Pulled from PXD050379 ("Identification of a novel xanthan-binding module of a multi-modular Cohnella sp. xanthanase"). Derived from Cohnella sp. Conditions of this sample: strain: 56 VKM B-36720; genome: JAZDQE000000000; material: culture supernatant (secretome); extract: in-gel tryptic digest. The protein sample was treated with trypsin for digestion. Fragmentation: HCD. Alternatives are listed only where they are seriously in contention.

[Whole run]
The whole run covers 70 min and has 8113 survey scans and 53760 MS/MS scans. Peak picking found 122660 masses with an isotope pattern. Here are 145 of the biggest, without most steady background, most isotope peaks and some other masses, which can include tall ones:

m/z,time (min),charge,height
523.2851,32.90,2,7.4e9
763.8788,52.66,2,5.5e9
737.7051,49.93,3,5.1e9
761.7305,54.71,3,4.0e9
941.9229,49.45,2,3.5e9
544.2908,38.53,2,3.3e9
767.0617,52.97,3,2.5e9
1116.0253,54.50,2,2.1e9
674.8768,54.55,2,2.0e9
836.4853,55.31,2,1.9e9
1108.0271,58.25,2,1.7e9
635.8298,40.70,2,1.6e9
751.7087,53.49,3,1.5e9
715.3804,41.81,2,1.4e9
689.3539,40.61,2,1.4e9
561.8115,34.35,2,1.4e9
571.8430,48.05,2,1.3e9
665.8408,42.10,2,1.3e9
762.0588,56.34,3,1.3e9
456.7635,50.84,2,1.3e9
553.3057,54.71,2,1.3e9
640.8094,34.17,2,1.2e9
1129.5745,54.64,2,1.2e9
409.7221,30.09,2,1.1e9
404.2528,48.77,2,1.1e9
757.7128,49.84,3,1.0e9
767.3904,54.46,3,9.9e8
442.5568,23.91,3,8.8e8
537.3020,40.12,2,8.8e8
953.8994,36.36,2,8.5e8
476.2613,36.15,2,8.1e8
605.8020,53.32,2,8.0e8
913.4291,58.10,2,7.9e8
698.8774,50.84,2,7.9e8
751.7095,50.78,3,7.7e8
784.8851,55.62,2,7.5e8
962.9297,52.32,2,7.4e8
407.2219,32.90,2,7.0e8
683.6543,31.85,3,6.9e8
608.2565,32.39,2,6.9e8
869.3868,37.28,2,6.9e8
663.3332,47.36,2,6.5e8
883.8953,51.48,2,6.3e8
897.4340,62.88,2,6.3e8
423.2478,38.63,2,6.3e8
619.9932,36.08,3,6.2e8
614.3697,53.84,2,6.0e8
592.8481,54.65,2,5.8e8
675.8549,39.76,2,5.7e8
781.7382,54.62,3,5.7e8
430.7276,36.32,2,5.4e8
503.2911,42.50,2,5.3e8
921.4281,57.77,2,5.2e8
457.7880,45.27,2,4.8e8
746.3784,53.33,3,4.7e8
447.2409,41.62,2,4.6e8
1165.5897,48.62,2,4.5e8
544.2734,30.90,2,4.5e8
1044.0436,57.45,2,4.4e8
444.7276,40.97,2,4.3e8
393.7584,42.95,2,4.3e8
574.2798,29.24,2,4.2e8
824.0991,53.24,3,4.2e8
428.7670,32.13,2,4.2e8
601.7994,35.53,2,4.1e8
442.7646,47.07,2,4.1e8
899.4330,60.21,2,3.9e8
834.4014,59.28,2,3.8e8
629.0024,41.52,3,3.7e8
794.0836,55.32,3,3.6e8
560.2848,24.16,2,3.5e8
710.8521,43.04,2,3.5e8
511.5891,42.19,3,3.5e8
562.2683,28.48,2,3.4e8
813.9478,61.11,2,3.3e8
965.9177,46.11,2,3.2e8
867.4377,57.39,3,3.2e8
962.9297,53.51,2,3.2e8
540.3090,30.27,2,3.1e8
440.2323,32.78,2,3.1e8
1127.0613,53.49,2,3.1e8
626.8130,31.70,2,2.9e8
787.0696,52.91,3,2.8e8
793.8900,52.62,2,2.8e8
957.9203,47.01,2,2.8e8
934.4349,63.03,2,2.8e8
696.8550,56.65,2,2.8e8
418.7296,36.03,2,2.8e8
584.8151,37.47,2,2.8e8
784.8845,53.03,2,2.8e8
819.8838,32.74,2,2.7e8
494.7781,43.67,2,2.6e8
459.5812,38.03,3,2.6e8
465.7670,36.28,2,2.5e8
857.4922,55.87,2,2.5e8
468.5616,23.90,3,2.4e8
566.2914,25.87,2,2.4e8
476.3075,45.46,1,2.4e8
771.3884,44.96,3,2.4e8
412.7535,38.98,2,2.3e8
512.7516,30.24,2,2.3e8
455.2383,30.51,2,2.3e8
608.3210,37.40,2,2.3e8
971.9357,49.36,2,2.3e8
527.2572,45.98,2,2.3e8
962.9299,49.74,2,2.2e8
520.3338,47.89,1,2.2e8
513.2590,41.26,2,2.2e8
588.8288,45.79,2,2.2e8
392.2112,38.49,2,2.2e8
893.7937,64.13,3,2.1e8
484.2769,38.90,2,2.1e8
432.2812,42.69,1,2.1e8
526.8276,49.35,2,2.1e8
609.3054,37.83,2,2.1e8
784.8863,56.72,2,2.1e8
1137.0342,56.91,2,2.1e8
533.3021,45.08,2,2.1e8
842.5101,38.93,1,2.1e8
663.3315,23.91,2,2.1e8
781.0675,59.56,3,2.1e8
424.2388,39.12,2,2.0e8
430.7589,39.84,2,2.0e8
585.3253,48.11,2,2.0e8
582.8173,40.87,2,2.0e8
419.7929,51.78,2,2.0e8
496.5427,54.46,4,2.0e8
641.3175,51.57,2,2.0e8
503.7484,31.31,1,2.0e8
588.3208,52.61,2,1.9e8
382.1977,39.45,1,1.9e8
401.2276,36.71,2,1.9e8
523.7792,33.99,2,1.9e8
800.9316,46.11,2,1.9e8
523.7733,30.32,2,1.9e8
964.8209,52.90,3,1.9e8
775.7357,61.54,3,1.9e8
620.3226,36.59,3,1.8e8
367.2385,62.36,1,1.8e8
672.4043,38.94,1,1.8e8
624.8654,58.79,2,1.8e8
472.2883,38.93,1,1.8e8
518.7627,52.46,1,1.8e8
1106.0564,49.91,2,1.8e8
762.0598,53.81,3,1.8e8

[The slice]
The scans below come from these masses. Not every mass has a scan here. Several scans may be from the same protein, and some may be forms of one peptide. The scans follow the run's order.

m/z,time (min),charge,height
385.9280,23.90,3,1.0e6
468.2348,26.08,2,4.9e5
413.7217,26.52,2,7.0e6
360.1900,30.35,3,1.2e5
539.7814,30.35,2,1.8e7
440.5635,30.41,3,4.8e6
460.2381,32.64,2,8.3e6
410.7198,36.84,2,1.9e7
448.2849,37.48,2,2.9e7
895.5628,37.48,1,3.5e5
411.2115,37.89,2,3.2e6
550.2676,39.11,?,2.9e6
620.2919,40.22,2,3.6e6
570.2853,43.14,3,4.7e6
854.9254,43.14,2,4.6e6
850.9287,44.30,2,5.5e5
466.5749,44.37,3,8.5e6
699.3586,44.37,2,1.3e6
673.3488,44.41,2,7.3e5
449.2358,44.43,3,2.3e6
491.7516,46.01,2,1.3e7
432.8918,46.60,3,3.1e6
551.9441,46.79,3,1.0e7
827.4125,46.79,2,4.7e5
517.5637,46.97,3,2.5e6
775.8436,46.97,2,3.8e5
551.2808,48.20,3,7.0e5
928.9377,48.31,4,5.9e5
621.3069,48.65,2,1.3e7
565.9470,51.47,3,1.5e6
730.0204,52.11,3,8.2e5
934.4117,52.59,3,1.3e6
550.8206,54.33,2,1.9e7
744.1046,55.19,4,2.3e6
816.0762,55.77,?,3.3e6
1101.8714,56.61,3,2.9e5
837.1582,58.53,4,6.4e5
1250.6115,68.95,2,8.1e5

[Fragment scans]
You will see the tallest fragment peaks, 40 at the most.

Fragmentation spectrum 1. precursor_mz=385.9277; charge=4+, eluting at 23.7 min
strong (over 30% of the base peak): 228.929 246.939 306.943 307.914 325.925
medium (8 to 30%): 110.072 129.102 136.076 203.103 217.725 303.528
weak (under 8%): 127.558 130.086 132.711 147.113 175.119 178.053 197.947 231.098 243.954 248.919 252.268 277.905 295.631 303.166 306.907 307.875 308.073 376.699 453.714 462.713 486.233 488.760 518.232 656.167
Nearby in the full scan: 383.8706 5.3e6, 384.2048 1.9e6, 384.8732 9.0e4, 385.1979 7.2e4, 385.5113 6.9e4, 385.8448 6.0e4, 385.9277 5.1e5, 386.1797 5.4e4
Interpretation: no peptide assigned

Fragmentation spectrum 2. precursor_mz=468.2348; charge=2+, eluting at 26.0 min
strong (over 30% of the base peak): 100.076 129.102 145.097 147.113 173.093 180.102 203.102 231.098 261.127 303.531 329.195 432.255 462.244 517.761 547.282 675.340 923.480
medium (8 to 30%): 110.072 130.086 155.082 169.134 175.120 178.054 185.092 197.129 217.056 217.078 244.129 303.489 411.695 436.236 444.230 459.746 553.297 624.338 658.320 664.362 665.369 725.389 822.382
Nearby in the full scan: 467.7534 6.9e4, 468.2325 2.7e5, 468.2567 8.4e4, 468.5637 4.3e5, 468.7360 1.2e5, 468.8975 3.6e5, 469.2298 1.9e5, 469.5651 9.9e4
Interpretation: LM[+15.9949]QDSGLR - 0.99
Assignments:
  175.120 y1
  197.129 b2-CH4SO
  261.127 b2
  411.695 y7^2
  432.255 y4
  436.236 precursor-CH4SO^2
  547.282 y5
  658.320 y6-NH3
  675.340 y6
  822.382 y7

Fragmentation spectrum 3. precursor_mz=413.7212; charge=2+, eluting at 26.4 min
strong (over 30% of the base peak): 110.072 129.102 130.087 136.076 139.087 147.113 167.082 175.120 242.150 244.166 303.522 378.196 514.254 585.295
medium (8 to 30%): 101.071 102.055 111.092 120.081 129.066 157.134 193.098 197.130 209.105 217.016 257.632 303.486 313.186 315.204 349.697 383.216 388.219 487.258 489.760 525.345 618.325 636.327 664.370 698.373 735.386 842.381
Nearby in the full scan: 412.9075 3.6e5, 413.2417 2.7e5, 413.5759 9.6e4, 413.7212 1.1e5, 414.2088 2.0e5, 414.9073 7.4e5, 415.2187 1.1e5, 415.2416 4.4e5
Interpretation: GALAMAHR - 0.98
Assignments:
  101.071 a2
  110.072 Imm-H
  129.066 b2
  175.120 y1
  242.150 b3
  257.632 y4^2
  313.186 b4
  349.697 y6^2
  383.216 y3
  514.254 y4
  585.295 y5
  698.373 y6

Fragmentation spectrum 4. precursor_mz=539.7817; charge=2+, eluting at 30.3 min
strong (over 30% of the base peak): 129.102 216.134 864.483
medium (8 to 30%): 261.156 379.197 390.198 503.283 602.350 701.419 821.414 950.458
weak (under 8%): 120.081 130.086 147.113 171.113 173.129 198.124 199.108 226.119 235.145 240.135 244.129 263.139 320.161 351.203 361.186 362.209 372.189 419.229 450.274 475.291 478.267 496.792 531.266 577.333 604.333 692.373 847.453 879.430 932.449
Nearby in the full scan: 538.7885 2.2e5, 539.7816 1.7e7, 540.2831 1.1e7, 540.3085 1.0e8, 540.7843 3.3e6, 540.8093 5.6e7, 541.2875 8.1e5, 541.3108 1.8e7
Interpretation: KEEGGNLGFK - 0.90
Assignments:
  120.081 Imm-F
  129.102 y1-H2O
  130.086 y1-NH3
  147.113 y1
  240.135 b2-H2O
  351.203 y3
  531.266 precursor-NH3^2
  692.373 y7
  821.414 y8
  932.449 b9
  950.458 y9

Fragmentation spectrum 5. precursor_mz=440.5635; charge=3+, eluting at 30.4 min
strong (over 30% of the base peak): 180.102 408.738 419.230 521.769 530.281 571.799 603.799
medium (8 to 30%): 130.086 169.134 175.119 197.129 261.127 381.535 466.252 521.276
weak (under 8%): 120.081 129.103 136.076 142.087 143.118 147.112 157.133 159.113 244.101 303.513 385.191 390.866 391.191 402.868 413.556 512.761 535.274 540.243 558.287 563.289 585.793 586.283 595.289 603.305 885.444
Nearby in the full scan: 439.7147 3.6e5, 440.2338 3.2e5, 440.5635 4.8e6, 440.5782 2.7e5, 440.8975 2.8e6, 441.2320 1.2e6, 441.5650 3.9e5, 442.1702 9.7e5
Against scan 2, this peptide measures about 384.21 Da heavier. Recurring here: that scan's b2 and y1. Moved by the same mass, divided by the ion's charge: that scan's y7^2 to 603.799 (y10^2 here).
Interpretation: LM[+15.9949]QDSGLRVER - 0.90
Assignments:
  175.119 y1
  197.129 b2-CH4SO
  261.127 b2
  402.868 y10^3
  408.738 y7^2
  419.230 precursor-CH4SO^3
  466.252 y8^2
  521.276 y9-H2O^2
  521.769 y9-NH3^2
  530.281 y9^2
  571.799 y10-CH4SO^2
  595.289 y10-NH3^2
  603.799 y10^2

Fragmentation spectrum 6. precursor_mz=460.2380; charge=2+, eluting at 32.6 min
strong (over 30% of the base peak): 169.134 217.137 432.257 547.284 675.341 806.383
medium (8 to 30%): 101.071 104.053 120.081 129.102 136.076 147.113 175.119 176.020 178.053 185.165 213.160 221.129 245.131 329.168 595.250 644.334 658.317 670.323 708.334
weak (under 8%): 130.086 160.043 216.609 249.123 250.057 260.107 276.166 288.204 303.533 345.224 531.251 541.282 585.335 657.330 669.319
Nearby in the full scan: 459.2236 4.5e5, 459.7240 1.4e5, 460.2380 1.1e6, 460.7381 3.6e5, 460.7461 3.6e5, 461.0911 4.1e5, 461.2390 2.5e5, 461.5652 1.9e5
Against scan 2, the neutral mass is about 15.99 Da lighter. The peaks in common include that scan's y1, y4, y5 and y6. Shifted by that mass: scan 2's b2 to 245.131, y7 to 806.383.
Interpretation: LMQDSGLR - 0.99
Assignments:
  101.071 Imm-Q
  104.053 Imm-M
  175.119 y1
  217.137 a2
  245.131 b2
  260.107 internal MQ
  288.204 y2
  329.168 y6-H2O^2
  345.224 y3
  432.257 y4
  547.284 y5
  657.330 y6-H2O
  658.317 y6-NH3
  675.341 y6
  806.383 y7

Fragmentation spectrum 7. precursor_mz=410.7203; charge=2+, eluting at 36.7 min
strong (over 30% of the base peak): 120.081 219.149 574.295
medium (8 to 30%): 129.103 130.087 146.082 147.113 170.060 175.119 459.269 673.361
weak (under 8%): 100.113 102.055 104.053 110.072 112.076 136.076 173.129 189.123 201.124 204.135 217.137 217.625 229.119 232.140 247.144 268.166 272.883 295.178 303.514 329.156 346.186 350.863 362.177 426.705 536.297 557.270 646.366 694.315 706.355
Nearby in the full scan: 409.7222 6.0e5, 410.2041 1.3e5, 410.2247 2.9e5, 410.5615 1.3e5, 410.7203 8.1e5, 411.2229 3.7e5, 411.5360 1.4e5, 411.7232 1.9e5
Interpretation: FVDLNGR - 0.99
Assignments:
  120.081 Imm-F
  175.119 y1
  201.124 internal DL-CO
  219.149 a2
  229.119 internal DL
  232.140 y2
  247.144 b2
  329.156 y3-NH3
  346.186 y3
  459.269 y4
  557.270 y5-NH3
  574.295 y5
  673.361 y6

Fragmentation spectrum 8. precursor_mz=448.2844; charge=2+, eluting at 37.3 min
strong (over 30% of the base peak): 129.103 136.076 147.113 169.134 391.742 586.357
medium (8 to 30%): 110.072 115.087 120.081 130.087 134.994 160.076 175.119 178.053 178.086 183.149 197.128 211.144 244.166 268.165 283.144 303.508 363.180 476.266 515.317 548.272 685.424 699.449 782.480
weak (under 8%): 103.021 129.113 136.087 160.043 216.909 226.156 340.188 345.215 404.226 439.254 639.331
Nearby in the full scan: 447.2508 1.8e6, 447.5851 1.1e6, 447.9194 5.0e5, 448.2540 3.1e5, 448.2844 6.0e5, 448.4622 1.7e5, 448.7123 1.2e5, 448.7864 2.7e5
Interpretation: IPVAAVTPK - 0.99
Assignments:
  129.103 y1-H2O
  130.087 y1-NH3
  147.113 y1
  169.134 internal PV-CO
  183.149 a2
  197.128 internal PV
  211.144 b2
  226.156 y2-H2O
  244.166 y2
  268.165 internal PVA
  345.215 y3
  391.742 y8^2
  515.317 y5
  586.357 y6
  685.424 y7
  782.480 y8

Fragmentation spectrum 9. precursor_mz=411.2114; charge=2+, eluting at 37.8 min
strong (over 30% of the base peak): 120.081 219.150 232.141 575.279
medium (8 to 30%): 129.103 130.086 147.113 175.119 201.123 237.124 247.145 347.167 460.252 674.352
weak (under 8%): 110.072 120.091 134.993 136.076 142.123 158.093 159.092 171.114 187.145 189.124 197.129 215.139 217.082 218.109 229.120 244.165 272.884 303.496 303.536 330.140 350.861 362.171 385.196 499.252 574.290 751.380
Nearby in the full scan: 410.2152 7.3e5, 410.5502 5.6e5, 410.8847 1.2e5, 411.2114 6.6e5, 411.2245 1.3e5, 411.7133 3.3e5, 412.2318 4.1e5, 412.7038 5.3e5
Relative to scan 7, the neutral mass is about 0.98 Da heavier. Recurring here: that scan's b2, y1 and y2. Moved by the same mass: scan 7's y3 to 347.167, y4 to 460.252, y5 to 575.279, y6 to 674.352.
Interpretation: FVDLN[+0.9840]GR - 0.99
Assignments:
  120.081 Imm-F
  158.093 y1-NH3
  175.119 y1
  201.123 internal DL-CO
  219.150 a2
  229.120 internal DL
  232.141 y2
  247.145 b2
  330.140 y3-NH3
  347.167 y3
  362.171 b3
  460.252 y4
  575.279 y5
  674.352 y6

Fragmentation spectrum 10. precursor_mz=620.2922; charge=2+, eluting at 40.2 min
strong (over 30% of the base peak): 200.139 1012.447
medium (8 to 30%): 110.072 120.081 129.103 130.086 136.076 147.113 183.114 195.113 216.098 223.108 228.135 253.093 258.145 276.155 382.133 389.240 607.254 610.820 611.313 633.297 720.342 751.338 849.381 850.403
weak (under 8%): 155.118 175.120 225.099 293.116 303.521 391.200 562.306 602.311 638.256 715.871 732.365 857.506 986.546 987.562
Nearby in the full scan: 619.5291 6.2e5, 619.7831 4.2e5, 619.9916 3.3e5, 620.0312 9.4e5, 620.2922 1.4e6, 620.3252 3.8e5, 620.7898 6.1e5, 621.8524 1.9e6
Interpretation: NIYELSDEEK - 0.99
Assignments:
  129.103 y1-H2O
  130.086 y1-NH3
  136.076 Imm-Y
  147.113 y1
  200.139 a2
  228.135 b2
  258.145 y2-H2O
  276.155 y2
  293.116 internal YE
  391.200 b3
  607.254 y5
  720.342 y6
  849.381 y7
  1012.447 y8

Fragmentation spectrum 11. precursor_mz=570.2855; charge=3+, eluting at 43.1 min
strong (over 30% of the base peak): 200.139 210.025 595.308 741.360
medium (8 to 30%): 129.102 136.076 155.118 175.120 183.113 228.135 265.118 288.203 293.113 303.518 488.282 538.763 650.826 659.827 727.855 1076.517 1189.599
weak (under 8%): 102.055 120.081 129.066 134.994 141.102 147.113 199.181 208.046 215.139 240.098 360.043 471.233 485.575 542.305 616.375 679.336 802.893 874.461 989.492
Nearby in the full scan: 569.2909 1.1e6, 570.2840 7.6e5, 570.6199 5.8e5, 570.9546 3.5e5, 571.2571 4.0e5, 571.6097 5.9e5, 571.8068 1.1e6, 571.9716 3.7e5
Relative to scan 10, the neutral mass is about 469.26 Da heavier. Shared peaks include scan 10's b2. Moved by the same mass: that scan's y1 to 616.375 (y5 here), y5 to 1076.517 (y9 here), y6 to 1189.599 (y10 here).
Interpretation: NIYELSDEEKAEIR - 0.99
Assignments:
  102.055 Imm-E
  136.076 Imm-Y
  175.120 y1
  200.139 a2
  228.135 b2
  265.118 internal YE-CO
  288.203 y2
  293.113 internal YE
  488.282 y4
  538.763 y9^2
  595.308 y10^2
  616.375 y5
  650.826 y11-H2O^2
  659.827 y11^2
  741.360 y12^2
  874.461 y7
  989.492 y8
  1076.517 y9
  1189.599 y10

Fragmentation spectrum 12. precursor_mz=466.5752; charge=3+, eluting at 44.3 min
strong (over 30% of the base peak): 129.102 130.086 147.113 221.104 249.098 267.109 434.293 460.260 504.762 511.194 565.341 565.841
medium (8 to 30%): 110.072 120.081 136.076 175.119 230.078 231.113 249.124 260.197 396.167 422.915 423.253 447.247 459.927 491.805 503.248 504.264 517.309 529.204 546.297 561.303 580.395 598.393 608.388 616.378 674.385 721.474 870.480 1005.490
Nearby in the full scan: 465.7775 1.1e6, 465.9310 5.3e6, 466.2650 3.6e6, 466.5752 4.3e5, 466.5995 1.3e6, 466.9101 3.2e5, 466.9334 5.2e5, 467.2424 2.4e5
Interpretation: EFIDNYVDVKR - 0.90
Assignments:
  120.081 Imm-F
  136.076 Imm-Y
  175.119 y1
  249.124 a2
  447.247 y7^2
  504.762 y8^2
  517.309 y4
  561.303 y9^2
  616.378 y5

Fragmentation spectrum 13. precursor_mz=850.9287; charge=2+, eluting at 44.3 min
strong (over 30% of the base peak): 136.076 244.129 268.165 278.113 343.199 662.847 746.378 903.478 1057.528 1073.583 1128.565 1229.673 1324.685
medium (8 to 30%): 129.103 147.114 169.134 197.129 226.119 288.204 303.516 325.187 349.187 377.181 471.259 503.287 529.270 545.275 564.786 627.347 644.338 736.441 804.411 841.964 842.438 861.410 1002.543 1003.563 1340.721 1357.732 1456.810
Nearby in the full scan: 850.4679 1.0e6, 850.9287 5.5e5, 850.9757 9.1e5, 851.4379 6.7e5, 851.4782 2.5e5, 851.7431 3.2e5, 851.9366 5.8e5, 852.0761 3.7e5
Interpretation: GGYVPVAPVDSQQDIR - 0.90
Assignments:
  136.076 Imm-Y
  169.134 internal VP-CO
  197.129 internal VP
  268.165 internal PVA
  278.113 b3
  288.204 y2
  349.187 a4
  377.181 b4
  529.270 y9^2
  564.786 y10^2
  644.338 b7
  662.847 y12^2
  746.378 y6
  861.410 y7
  1057.528 y9
  1128.565 y10
  1324.685 y12

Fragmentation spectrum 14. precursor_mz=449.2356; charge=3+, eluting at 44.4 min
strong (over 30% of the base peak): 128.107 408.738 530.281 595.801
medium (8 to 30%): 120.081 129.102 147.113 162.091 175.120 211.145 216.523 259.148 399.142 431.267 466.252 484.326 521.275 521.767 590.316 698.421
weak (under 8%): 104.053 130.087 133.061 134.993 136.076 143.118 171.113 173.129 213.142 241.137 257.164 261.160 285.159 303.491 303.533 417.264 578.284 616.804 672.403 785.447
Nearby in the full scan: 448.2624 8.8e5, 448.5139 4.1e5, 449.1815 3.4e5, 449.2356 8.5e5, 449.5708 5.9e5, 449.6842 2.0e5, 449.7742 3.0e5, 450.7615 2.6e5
Compared with scan 5, this peptide measures about 26.02 Da heavier. The peaks in common include scan 5's y1, y7^2, y8^2 and y9^2.
Interpretation: [+42.0106]-LMQDSGLRVER - 0.85; else other - 0.15
Assignments:
  104.053 Imm-M
  128.107 a1
  143.118 internal GL-CO
  171.113 internal GL
  175.120 y1
  259.148 a2
  408.738 y7^2
  466.252 y8^2
  521.275 y9-H2O^2
  521.767 b9^2
  530.281 y9^2
  595.801 y10^2

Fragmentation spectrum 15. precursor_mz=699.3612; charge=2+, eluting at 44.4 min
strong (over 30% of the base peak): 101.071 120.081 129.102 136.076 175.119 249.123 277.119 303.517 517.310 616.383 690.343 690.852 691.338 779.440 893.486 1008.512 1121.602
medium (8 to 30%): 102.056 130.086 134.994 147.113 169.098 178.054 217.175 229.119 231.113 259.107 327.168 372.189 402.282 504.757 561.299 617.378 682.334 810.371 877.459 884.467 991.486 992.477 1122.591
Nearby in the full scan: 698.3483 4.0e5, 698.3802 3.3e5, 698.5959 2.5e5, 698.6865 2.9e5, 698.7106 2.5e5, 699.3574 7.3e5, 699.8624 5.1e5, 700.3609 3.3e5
Same neutral mass as scan 12, in a different charge state and at about the same time. Shared peaks include that scan's y1, y4, y5, y8^2 and y9^2.
Interpretation: EFIDNYVDVKR - 0.99
Assignments:
  102.056 a1
  120.081 Imm-F
  136.076 Imm-Y
  175.119 y1
  229.119 internal ID
  249.123 a2
  259.107 b2-H2O
  277.119 b2
  372.189 b3-H2O
  402.282 y3
  504.757 y8^2
  517.310 y4
  561.299 y9^2
  616.383 y5
  690.343 precursor-H2O^2
  690.852 precursor-NH3^2
  779.440 y6
  893.486 y7
  991.486 y8-NH3
  1008.512 y8
  1121.602 y9

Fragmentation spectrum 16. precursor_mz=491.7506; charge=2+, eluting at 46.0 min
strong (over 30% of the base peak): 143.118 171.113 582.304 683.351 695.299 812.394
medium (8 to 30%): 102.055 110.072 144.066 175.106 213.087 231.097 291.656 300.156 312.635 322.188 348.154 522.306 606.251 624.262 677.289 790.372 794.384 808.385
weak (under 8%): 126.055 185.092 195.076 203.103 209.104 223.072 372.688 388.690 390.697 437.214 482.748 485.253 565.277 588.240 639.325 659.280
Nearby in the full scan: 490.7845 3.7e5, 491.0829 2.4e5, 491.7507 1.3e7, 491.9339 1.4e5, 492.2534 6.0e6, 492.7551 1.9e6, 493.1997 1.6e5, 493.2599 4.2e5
Interpretation: GIEFVDFR - 0.60; else other - 0.40
Assignments:
  102.055 Imm-E
  143.118 a2
  171.113 b2
  300.156 b3
  322.188 y2
  437.214 y3
  482.748 precursor-H2O^2
  683.351 y5
  790.372 b7-H2O
  794.384 y6-H2O
  808.385 b7
  812.394 y6

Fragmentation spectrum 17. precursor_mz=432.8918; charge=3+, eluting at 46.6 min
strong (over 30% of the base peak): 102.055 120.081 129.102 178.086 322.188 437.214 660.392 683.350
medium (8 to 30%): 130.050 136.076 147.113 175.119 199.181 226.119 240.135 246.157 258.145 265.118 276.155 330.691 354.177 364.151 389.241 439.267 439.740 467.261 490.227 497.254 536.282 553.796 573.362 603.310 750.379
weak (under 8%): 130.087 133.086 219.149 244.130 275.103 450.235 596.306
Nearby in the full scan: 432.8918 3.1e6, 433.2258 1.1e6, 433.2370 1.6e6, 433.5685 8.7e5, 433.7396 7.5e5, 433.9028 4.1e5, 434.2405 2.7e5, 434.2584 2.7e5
Interpretation: EKNIEFVDFR - 0.99
Assignments:
  102.055 a1
  120.081 Imm-F
  175.119 y1
  178.086 b3-NH3^2
  240.135 b2-H2O
  258.145 b2
  322.188 y2
  354.177 b3-H2O
  437.214 y3
  467.261 b4-H2O
  536.282 y4
  596.306 b5-H2O
  683.350 y5

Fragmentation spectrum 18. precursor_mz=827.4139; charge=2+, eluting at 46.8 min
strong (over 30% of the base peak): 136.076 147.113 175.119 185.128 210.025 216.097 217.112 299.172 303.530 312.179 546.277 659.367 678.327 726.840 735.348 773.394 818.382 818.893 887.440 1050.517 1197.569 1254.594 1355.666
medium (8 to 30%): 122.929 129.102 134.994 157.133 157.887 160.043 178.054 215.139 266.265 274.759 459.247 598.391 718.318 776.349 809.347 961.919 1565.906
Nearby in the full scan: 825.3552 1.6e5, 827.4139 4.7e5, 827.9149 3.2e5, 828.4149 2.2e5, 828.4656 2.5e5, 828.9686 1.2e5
Interpretation: LANTGFYNNLSFHR - 0.99
Assignments:
  136.076 Imm-Y
  157.133 a2
  175.119 y1
  185.128 b2
  216.097 internal NT
  299.172 b3
  312.179 y2
  459.247 y3
  546.277 y4
  659.367 y5
  678.327 y11^2
  726.840 y12-NH3^2
  735.348 y12^2
  773.394 y6
  818.893 precursor-NH3^2
  887.440 y7
  1050.517 y8
  1197.569 y9
  1254.594 y10
  1355.666 y11

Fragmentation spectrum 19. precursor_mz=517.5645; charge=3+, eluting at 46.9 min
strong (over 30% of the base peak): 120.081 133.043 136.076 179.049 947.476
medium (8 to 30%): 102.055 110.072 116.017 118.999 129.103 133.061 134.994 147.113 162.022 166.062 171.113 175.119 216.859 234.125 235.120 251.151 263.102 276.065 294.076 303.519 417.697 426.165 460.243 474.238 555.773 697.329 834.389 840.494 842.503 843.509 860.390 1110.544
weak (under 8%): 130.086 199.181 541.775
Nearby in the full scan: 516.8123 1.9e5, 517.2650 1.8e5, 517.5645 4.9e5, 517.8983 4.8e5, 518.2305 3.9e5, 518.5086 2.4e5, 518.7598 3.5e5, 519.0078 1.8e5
Interpretation: IHPHEYGLYFDC[+57.0215] - 0.99
Assignments:
  102.055 Imm-E
  110.072 Imm-H
  120.081 Imm-F
  133.043 Imm-C(cam)
  136.076 Imm-Y
  171.113 internal GL
  179.049 y1
  235.120 internal HP
  251.151 b2
  263.102 internal FD
  276.065 y2-H2O
  294.076 y2
  417.697 b7^2
  426.165 internal YFD
  474.238 b8^2
  555.773 b9^2
  697.329 internal PHEYGL
  834.389 b7
  947.476 b8
  1110.544 b9

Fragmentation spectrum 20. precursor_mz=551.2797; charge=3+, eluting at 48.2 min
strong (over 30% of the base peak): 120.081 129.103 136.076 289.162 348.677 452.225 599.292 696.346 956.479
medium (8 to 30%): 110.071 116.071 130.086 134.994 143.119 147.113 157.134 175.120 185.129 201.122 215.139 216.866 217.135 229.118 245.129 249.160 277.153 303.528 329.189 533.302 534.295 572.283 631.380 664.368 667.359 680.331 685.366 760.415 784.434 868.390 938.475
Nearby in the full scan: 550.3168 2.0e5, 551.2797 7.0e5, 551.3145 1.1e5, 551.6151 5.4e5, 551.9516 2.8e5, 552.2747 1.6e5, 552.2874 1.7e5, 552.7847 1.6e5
Interpretation: YIGHTIVGDPFYGGR - 0.99
Assignments:
  110.071 Imm-H
  120.081 Imm-F
  136.076 Imm-Y
  175.120 y1
  215.139 internal TI
  217.135 internal PF-CO
  245.129 internal PF
  249.160 a2
  277.153 b2
  289.162 y3
  348.677 y6^2
  452.225 y4
  572.283 b5
  599.292 y5
  667.359 b6-H2O
  685.366 b6
  696.346 y6
  784.434 b7
  868.390 y8
  938.475 b9-H2O
  956.479 b9

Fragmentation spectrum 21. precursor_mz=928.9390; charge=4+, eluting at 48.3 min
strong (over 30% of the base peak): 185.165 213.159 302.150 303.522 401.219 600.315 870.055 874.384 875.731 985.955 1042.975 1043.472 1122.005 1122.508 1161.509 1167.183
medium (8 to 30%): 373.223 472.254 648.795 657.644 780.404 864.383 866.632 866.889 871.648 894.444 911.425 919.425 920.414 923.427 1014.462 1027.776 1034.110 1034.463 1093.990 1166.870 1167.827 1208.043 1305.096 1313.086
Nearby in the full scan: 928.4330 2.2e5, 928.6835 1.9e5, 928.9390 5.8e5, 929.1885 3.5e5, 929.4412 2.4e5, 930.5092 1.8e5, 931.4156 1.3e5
Interpretation: VIPGFVAQGGC[+57.0215]PNGNGTGGPGYEIDC[+57.0215]EINPNKHER with an M+2 precursor - 0.50; else VIPGFVAQGGC[+57.0215]PNGN[+0.9840]GTGGPGYEIDC[+57.0215]EINPNKHER with an M+1 precursor - 0.05; else other - 0.45
The 1 Da shift has two readings: isotope or deamidation.
Assignments, taking the likeliest candidate:
  185.165 a2
  213.159 b2
  302.150 internal PGF
  401.219 internal PGFV
  472.254 internal PGFVA
  600.315 internal PGFVAQ
  657.644 y16^3
  780.404 y6
  875.731 y24^3
  894.444 y7
  985.955 y16^2
  1014.462 y17^2
  1034.463 y18-NH3^2
  1042.975 y18^2
  1043.472 y18^2+i
  1122.005 y20^2
  1122.508 y20^2+i
  1166.870 y33^3
  1313.086 y24^2

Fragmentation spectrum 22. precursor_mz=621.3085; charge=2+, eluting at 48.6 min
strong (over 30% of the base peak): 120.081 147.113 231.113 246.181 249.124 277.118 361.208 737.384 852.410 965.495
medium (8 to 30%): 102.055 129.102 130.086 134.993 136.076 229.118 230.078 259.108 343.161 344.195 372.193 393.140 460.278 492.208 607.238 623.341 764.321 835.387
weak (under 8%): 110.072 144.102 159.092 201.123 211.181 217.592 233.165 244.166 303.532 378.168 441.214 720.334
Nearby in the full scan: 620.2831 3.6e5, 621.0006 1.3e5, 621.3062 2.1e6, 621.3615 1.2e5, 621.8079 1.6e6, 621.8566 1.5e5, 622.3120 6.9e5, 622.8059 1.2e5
Compared with scan 15, the neutral mass is about 156.11 Da lighter. Shared peaks include scan 15's b2. Moved by the same mass: scan 15's y3 to 246.181 (y2 here), y4 to 361.208 (y3 here), y5 to 460.278 (y4 here), y6 to 623.341 (y5 here), y7 to 737.384 (y6 here).
Interpretation: EFIDNYVDVK - 0.99
Assignments:
  102.055 a1
  120.081 Imm-F
  129.102 y1-H2O
  130.086 y1-NH3
  136.076 Imm-Y
  147.113 y1
  201.123 internal ID-CO
  229.118 internal ID
  230.078 internal DN
  246.181 y2
  249.124 a2
  259.108 b2-H2O
  277.118 b2
  343.161 internal IDN
  361.208 y3
  372.193 b3-H2O
  378.168 internal YVD
  393.140 internal DNY
  460.278 y4
  492.208 internal DNYV
  623.341 y5
  737.384 y6
  764.321 b6-H2O
  835.387 y7-NH3
  852.410 y7
  965.495 y8

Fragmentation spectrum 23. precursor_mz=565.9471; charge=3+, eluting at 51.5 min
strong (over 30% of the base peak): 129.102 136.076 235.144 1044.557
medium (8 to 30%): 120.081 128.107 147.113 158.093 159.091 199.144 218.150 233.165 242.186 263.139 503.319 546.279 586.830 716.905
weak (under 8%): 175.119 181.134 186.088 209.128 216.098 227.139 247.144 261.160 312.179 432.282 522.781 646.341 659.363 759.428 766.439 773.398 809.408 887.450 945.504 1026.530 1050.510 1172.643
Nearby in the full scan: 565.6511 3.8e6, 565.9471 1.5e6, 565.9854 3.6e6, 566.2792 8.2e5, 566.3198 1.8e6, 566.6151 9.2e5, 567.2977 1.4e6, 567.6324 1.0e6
Compared with scan 18, the neutral mass is about 42.01 Da heavier. Recurring here: scan 18's y1, y2, y4, y5, y6, y7 and y8. Shifted by that mass: scan 18's b2 to 227.139.
Interpretation: [+42.0106]-LANTGFYNNLSFHR - 0.65; else other - 0.35
Assignments:
  120.081 Imm-F
  128.107 a1
  136.076 Imm-Y
  158.093 y1-NH3
  175.119 y1
  199.144 a2
  209.128 b2-H2O
  227.139 b2
  312.179 y2
  546.279 y4
  659.363 y5
  773.398 y6
  887.450 y7
  1050.510 y8

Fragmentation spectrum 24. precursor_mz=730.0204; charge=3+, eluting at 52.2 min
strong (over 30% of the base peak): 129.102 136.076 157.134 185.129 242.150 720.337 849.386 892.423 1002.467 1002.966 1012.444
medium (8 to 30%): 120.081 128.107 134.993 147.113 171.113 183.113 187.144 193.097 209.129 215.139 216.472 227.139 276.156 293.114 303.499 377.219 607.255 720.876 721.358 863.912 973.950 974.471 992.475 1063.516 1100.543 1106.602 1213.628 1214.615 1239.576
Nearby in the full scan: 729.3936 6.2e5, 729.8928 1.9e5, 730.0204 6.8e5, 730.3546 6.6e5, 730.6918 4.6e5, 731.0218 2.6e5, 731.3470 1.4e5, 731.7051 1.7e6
Against scan 10, the neutral mass is about 948.47 Da heavier. The peaks in common include scan 10's y1, y2, y5, y6, y7 and y8.
Interpretation: ALGYGPFDKNIYELSDEEK - 0.99
Assignments:
  120.081 Imm-F
  129.102 y1-H2O
  136.076 Imm-Y
  147.113 y1
  157.134 a2
  171.113 internal LG
  185.129 b2
  242.150 b3
  276.156 y2
  293.114 internal YE
  607.255 y5
  720.337 y6
  849.386 y7
  863.912 y14^2
  892.423 b16^2
  973.950 y16^2
  1002.467 y17^2
  1002.966 y17^2+i
  1012.444 y8
  1063.516 b10
  1239.576 y10

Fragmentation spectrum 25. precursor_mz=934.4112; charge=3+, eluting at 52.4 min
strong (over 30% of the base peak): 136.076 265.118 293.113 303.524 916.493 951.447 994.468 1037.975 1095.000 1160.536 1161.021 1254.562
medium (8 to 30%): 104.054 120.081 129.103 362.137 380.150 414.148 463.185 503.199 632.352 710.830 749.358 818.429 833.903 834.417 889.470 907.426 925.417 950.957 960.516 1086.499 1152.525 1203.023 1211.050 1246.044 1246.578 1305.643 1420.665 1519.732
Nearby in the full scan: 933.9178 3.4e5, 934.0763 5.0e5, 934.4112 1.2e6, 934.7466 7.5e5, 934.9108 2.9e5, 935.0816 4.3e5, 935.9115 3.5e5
Interpretation: YESTMNSSSFFVDSEEAAWNTNRK with an M+1 precursor - 0.99
Assignments:
  104.054 Imm-M
  120.081 Imm-F
  129.103 y1-H2O
  136.076 Imm-Y
  265.118 a2
  293.113 b2
  362.137 b3-H2O
  380.150 b3
  463.185 b4-H2O
  632.352 y5
  710.830 y12^2
  818.429 y6
  833.903 y14^2
  889.470 y7
  907.426 y15^2
  950.957 y16^2
  960.516 y8
  994.468 y17^2
  1037.975 y18^2
  1086.499 y19-NH3^2
  1095.000 y19^2
  1160.536 y20^2
  1211.050 y21^2
  1246.044 y22-NH3^2
  1254.562 y22^2
  1305.643 y11
  1420.665 y12
  1519.732 y13

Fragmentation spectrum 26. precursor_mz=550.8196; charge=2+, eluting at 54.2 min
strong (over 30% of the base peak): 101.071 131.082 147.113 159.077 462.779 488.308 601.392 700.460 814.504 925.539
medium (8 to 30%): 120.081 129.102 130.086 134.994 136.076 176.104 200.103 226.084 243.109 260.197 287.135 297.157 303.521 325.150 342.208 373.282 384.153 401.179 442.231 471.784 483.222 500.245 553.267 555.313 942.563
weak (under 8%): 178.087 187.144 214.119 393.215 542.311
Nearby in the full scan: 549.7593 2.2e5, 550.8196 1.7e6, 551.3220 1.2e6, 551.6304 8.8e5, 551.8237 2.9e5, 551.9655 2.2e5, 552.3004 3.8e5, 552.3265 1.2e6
Interpretation: SAQNVLDLIK - 0.99
Assignments:
  101.071 Imm-Q
  129.102 y1-H2O
  130.086 y1-NH3
  131.082 a2
  147.113 y1
  159.077 b2
  200.103 internal AQ
  214.119 internal NV
  243.109 internal QN
  260.197 y2
  287.135 b3
  373.282 y3
  384.153 b4-NH3
  401.179 b4
  442.231 internal NVLD
  462.779 y8-H2O^2
  471.784 y8^2
  483.222 b5-NH3
  488.308 y4
  500.245 b5
  542.311 precursor-NH3^2
  601.392 y5
  700.460 y6
  814.504 y7
  925.539 y8-NH3
  942.563 y8

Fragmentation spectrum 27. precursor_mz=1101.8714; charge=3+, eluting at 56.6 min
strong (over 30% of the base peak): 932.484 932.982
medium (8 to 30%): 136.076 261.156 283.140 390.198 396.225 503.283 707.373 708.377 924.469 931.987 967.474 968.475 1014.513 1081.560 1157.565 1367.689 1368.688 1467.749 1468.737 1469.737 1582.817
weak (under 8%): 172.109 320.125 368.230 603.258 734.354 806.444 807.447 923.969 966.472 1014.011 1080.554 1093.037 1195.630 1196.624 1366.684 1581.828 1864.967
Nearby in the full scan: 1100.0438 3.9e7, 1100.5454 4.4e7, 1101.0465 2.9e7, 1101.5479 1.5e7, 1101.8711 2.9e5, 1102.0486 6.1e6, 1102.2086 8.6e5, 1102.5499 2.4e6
Interpretation: AHHITLPATEVDEDTFVNGVAFDGSSITGFR - 0.60; else other - 0.40
Assignments:
  1157.565 y11

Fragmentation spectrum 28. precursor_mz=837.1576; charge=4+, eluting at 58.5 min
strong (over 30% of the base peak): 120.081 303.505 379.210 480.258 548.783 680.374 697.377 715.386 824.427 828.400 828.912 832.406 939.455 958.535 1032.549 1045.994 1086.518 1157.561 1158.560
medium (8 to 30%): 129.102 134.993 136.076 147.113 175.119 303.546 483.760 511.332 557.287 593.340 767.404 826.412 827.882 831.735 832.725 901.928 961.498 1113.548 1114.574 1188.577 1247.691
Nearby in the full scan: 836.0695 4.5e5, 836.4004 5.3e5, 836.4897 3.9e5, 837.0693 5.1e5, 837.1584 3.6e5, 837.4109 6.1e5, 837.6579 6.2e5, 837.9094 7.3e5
Interpretation: [+42.0106]-AHHITLPATEVDEDTFVNGVAFDGSSITGFR - 0.30; else other - 0.70
Assignments:
  120.081 Imm-F
  175.119 y1
  379.210 y3
  480.258 y4
  483.760 b9-H2O^2
  557.287 b10^2
  593.340 y5
  680.374 y6
  697.377 b6-H2O
  715.386 b6
  767.404 y7
  824.427 y8
  827.882 b15-H2O^2
  828.912 y16-NH3^2
  939.455 y9
  1086.518 y10
  1157.561 y11
  1158.560 y11+i

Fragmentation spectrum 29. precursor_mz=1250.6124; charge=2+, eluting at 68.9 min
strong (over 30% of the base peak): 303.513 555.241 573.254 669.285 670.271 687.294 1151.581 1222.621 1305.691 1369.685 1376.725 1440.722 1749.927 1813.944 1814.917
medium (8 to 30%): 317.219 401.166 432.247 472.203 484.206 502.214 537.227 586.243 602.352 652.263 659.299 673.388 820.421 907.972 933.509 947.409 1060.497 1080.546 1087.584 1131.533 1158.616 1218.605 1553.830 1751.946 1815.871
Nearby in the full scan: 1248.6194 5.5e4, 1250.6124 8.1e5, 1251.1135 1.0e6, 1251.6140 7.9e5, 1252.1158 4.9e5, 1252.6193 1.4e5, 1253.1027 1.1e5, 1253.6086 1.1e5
Interpretation: TPDSTANPYLAFAAM[+15.9949]LM[+15.9949]AGLDGIK - 0.99
Assignments:
  317.219 y3
  401.166 b4
  432.247 y4
  472.203 internal PDSTA
  484.206 b5-H2O
  502.214 b5
  555.241 b6-H2O
  573.254 b6
  586.243 internal PDSTAN
  602.352 y6
  659.299 a7
  669.285 b7-H2O
  670.271 b7-NH3
  673.388 y7
  687.294 b7
  820.421 y8
  933.509 y9
  947.409 b9
  1060.497 b10
  1080.546 y10
  1087.584 y11-CH4SO
  1131.533 b11
  1151.581 y11
  1158.616 y12-CH4SO
  1218.605 precursor-CH4SO^2
  1222.621 y12
  1305.691 y13-CH4SO
  1369.685 y13
  1376.725 y14-CH4SO
  1440.722 y14
  1749.927 y17-CH4SO

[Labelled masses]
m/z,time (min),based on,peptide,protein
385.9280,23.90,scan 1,unknown,-
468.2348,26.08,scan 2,LM[+15.9949]QDSGLR,glnA
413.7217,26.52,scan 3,GALAMAHR,Peptidyl-prolyl cis-trans isomerase (A0ABT6TF17)
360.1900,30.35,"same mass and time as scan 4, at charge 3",KEEGGNLGFK,a variant or close relative of glnA
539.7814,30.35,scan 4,KEEGGNLGFK,a variant or close relative of glnA
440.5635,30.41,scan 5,LM[+15.9949]QDSGLRVER,glnA
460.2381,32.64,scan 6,LMQDSGLR,glnA
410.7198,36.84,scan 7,FVDLNGR,glnA
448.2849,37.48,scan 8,IPVAAVTPK,glnA
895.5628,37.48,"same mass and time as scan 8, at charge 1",IPVAAVTPK,glnA
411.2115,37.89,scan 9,FVDLN[+0.9840]GR,glnA
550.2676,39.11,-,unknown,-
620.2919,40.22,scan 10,NIYELSDEEK,glnA
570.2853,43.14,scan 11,NIYELSDEEKAEIR,glnA
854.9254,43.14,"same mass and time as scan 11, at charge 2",NIYELSDEEKAEIR,glnA
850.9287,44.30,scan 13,GGYVPVAPVDSQQDIR,glnA
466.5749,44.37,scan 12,EFIDNYVDVKR,glnA
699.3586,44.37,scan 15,EFIDNYVDVKR,glnA
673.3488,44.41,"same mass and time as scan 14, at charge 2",[+42.0106]-LMQDSGLRVER,glnA
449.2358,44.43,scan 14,[+42.0106]-LMQDSGLRVER,glnA
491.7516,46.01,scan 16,GIEFVDFR (uncertain),"a variant or close relative of glnA, if the peptide is right"
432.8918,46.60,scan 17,EKNIEFVDFR,glnA
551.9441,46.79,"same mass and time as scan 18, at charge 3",LANTGFYNNLSFHR,Peptidyl-prolyl cis-trans isomerase (A0ABT6TF17)
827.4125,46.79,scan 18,LANTGFYNNLSFHR,Peptidyl-prolyl cis-trans isomerase (A0ABT6TF17)
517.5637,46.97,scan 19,IHPHEYGLYFDC[+57.0215],glnA
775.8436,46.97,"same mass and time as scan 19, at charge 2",IHPHEYGLYFDC[+57.0215],glnA
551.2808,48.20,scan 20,YIGHTIVGDPFYGGR,Pseudouridine synthase (A0ABT6TI66)
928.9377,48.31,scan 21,VIPGFVAQGGC[+57.0215]PNGNGTGGPGYEIDC[+57.0215]EINPNKHER with an M+2 precursor (uncertain),"Peptidyl-prolyl cis-trans isomerase (A0ABT6TF17), if the peptide is right"
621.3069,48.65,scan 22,EFIDNYVDVK,glnA
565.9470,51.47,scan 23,[+42.0106]-LANTGFYNNLSFHR (uncertain),"Peptidyl-prolyl cis-trans isomerase (A0ABT6TF17), if the peptide is right"
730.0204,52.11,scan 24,ALGYGPFDKNIYELSDEEK,glnA
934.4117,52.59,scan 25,YESTMNSSSFFVDSEEAAWNTNRK with an M+1 precursor,glnA
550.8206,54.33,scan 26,SAQNVLDLIK,glnA
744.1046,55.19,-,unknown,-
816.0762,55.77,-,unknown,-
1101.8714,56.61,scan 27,AHHITLPATEVDEDTFVNGVAFDGSSITGFR (uncertain),"glnA, if the peptide is right"
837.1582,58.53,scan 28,[+42.0106]-AHHITLPATEVDEDTFVNGVAFDGSSITGFR (only a guess),"glnA, if the peptide is right"
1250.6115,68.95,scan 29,TPDSTANPYLAFAAM[+15.9949]LM[+15.9949]AGLDGIK,glnA

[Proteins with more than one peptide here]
- Scans 2, 4, 5, 6, 7, 8, 9, 10, 11, 12, 13, 14, 15, 17, 19, 22, 24, 25, 26 and 29: 16 peptides of Glutamine synthetase (glnA, A0ABT6TCY0, Cohnella hashimotonis) or of its close relatives. Scans 16, 27 and 28 may belong here too.
- Scans 3 and 18: 2 peptides of Peptidyl-prolyl cis-trans isomerase (KB449_10660, A0ABT6TF17, Cohnella hashimotonis). These scans cover residues 34-47 and 83-90 of its 142 residues. Scans 21 and 23 may belong here too.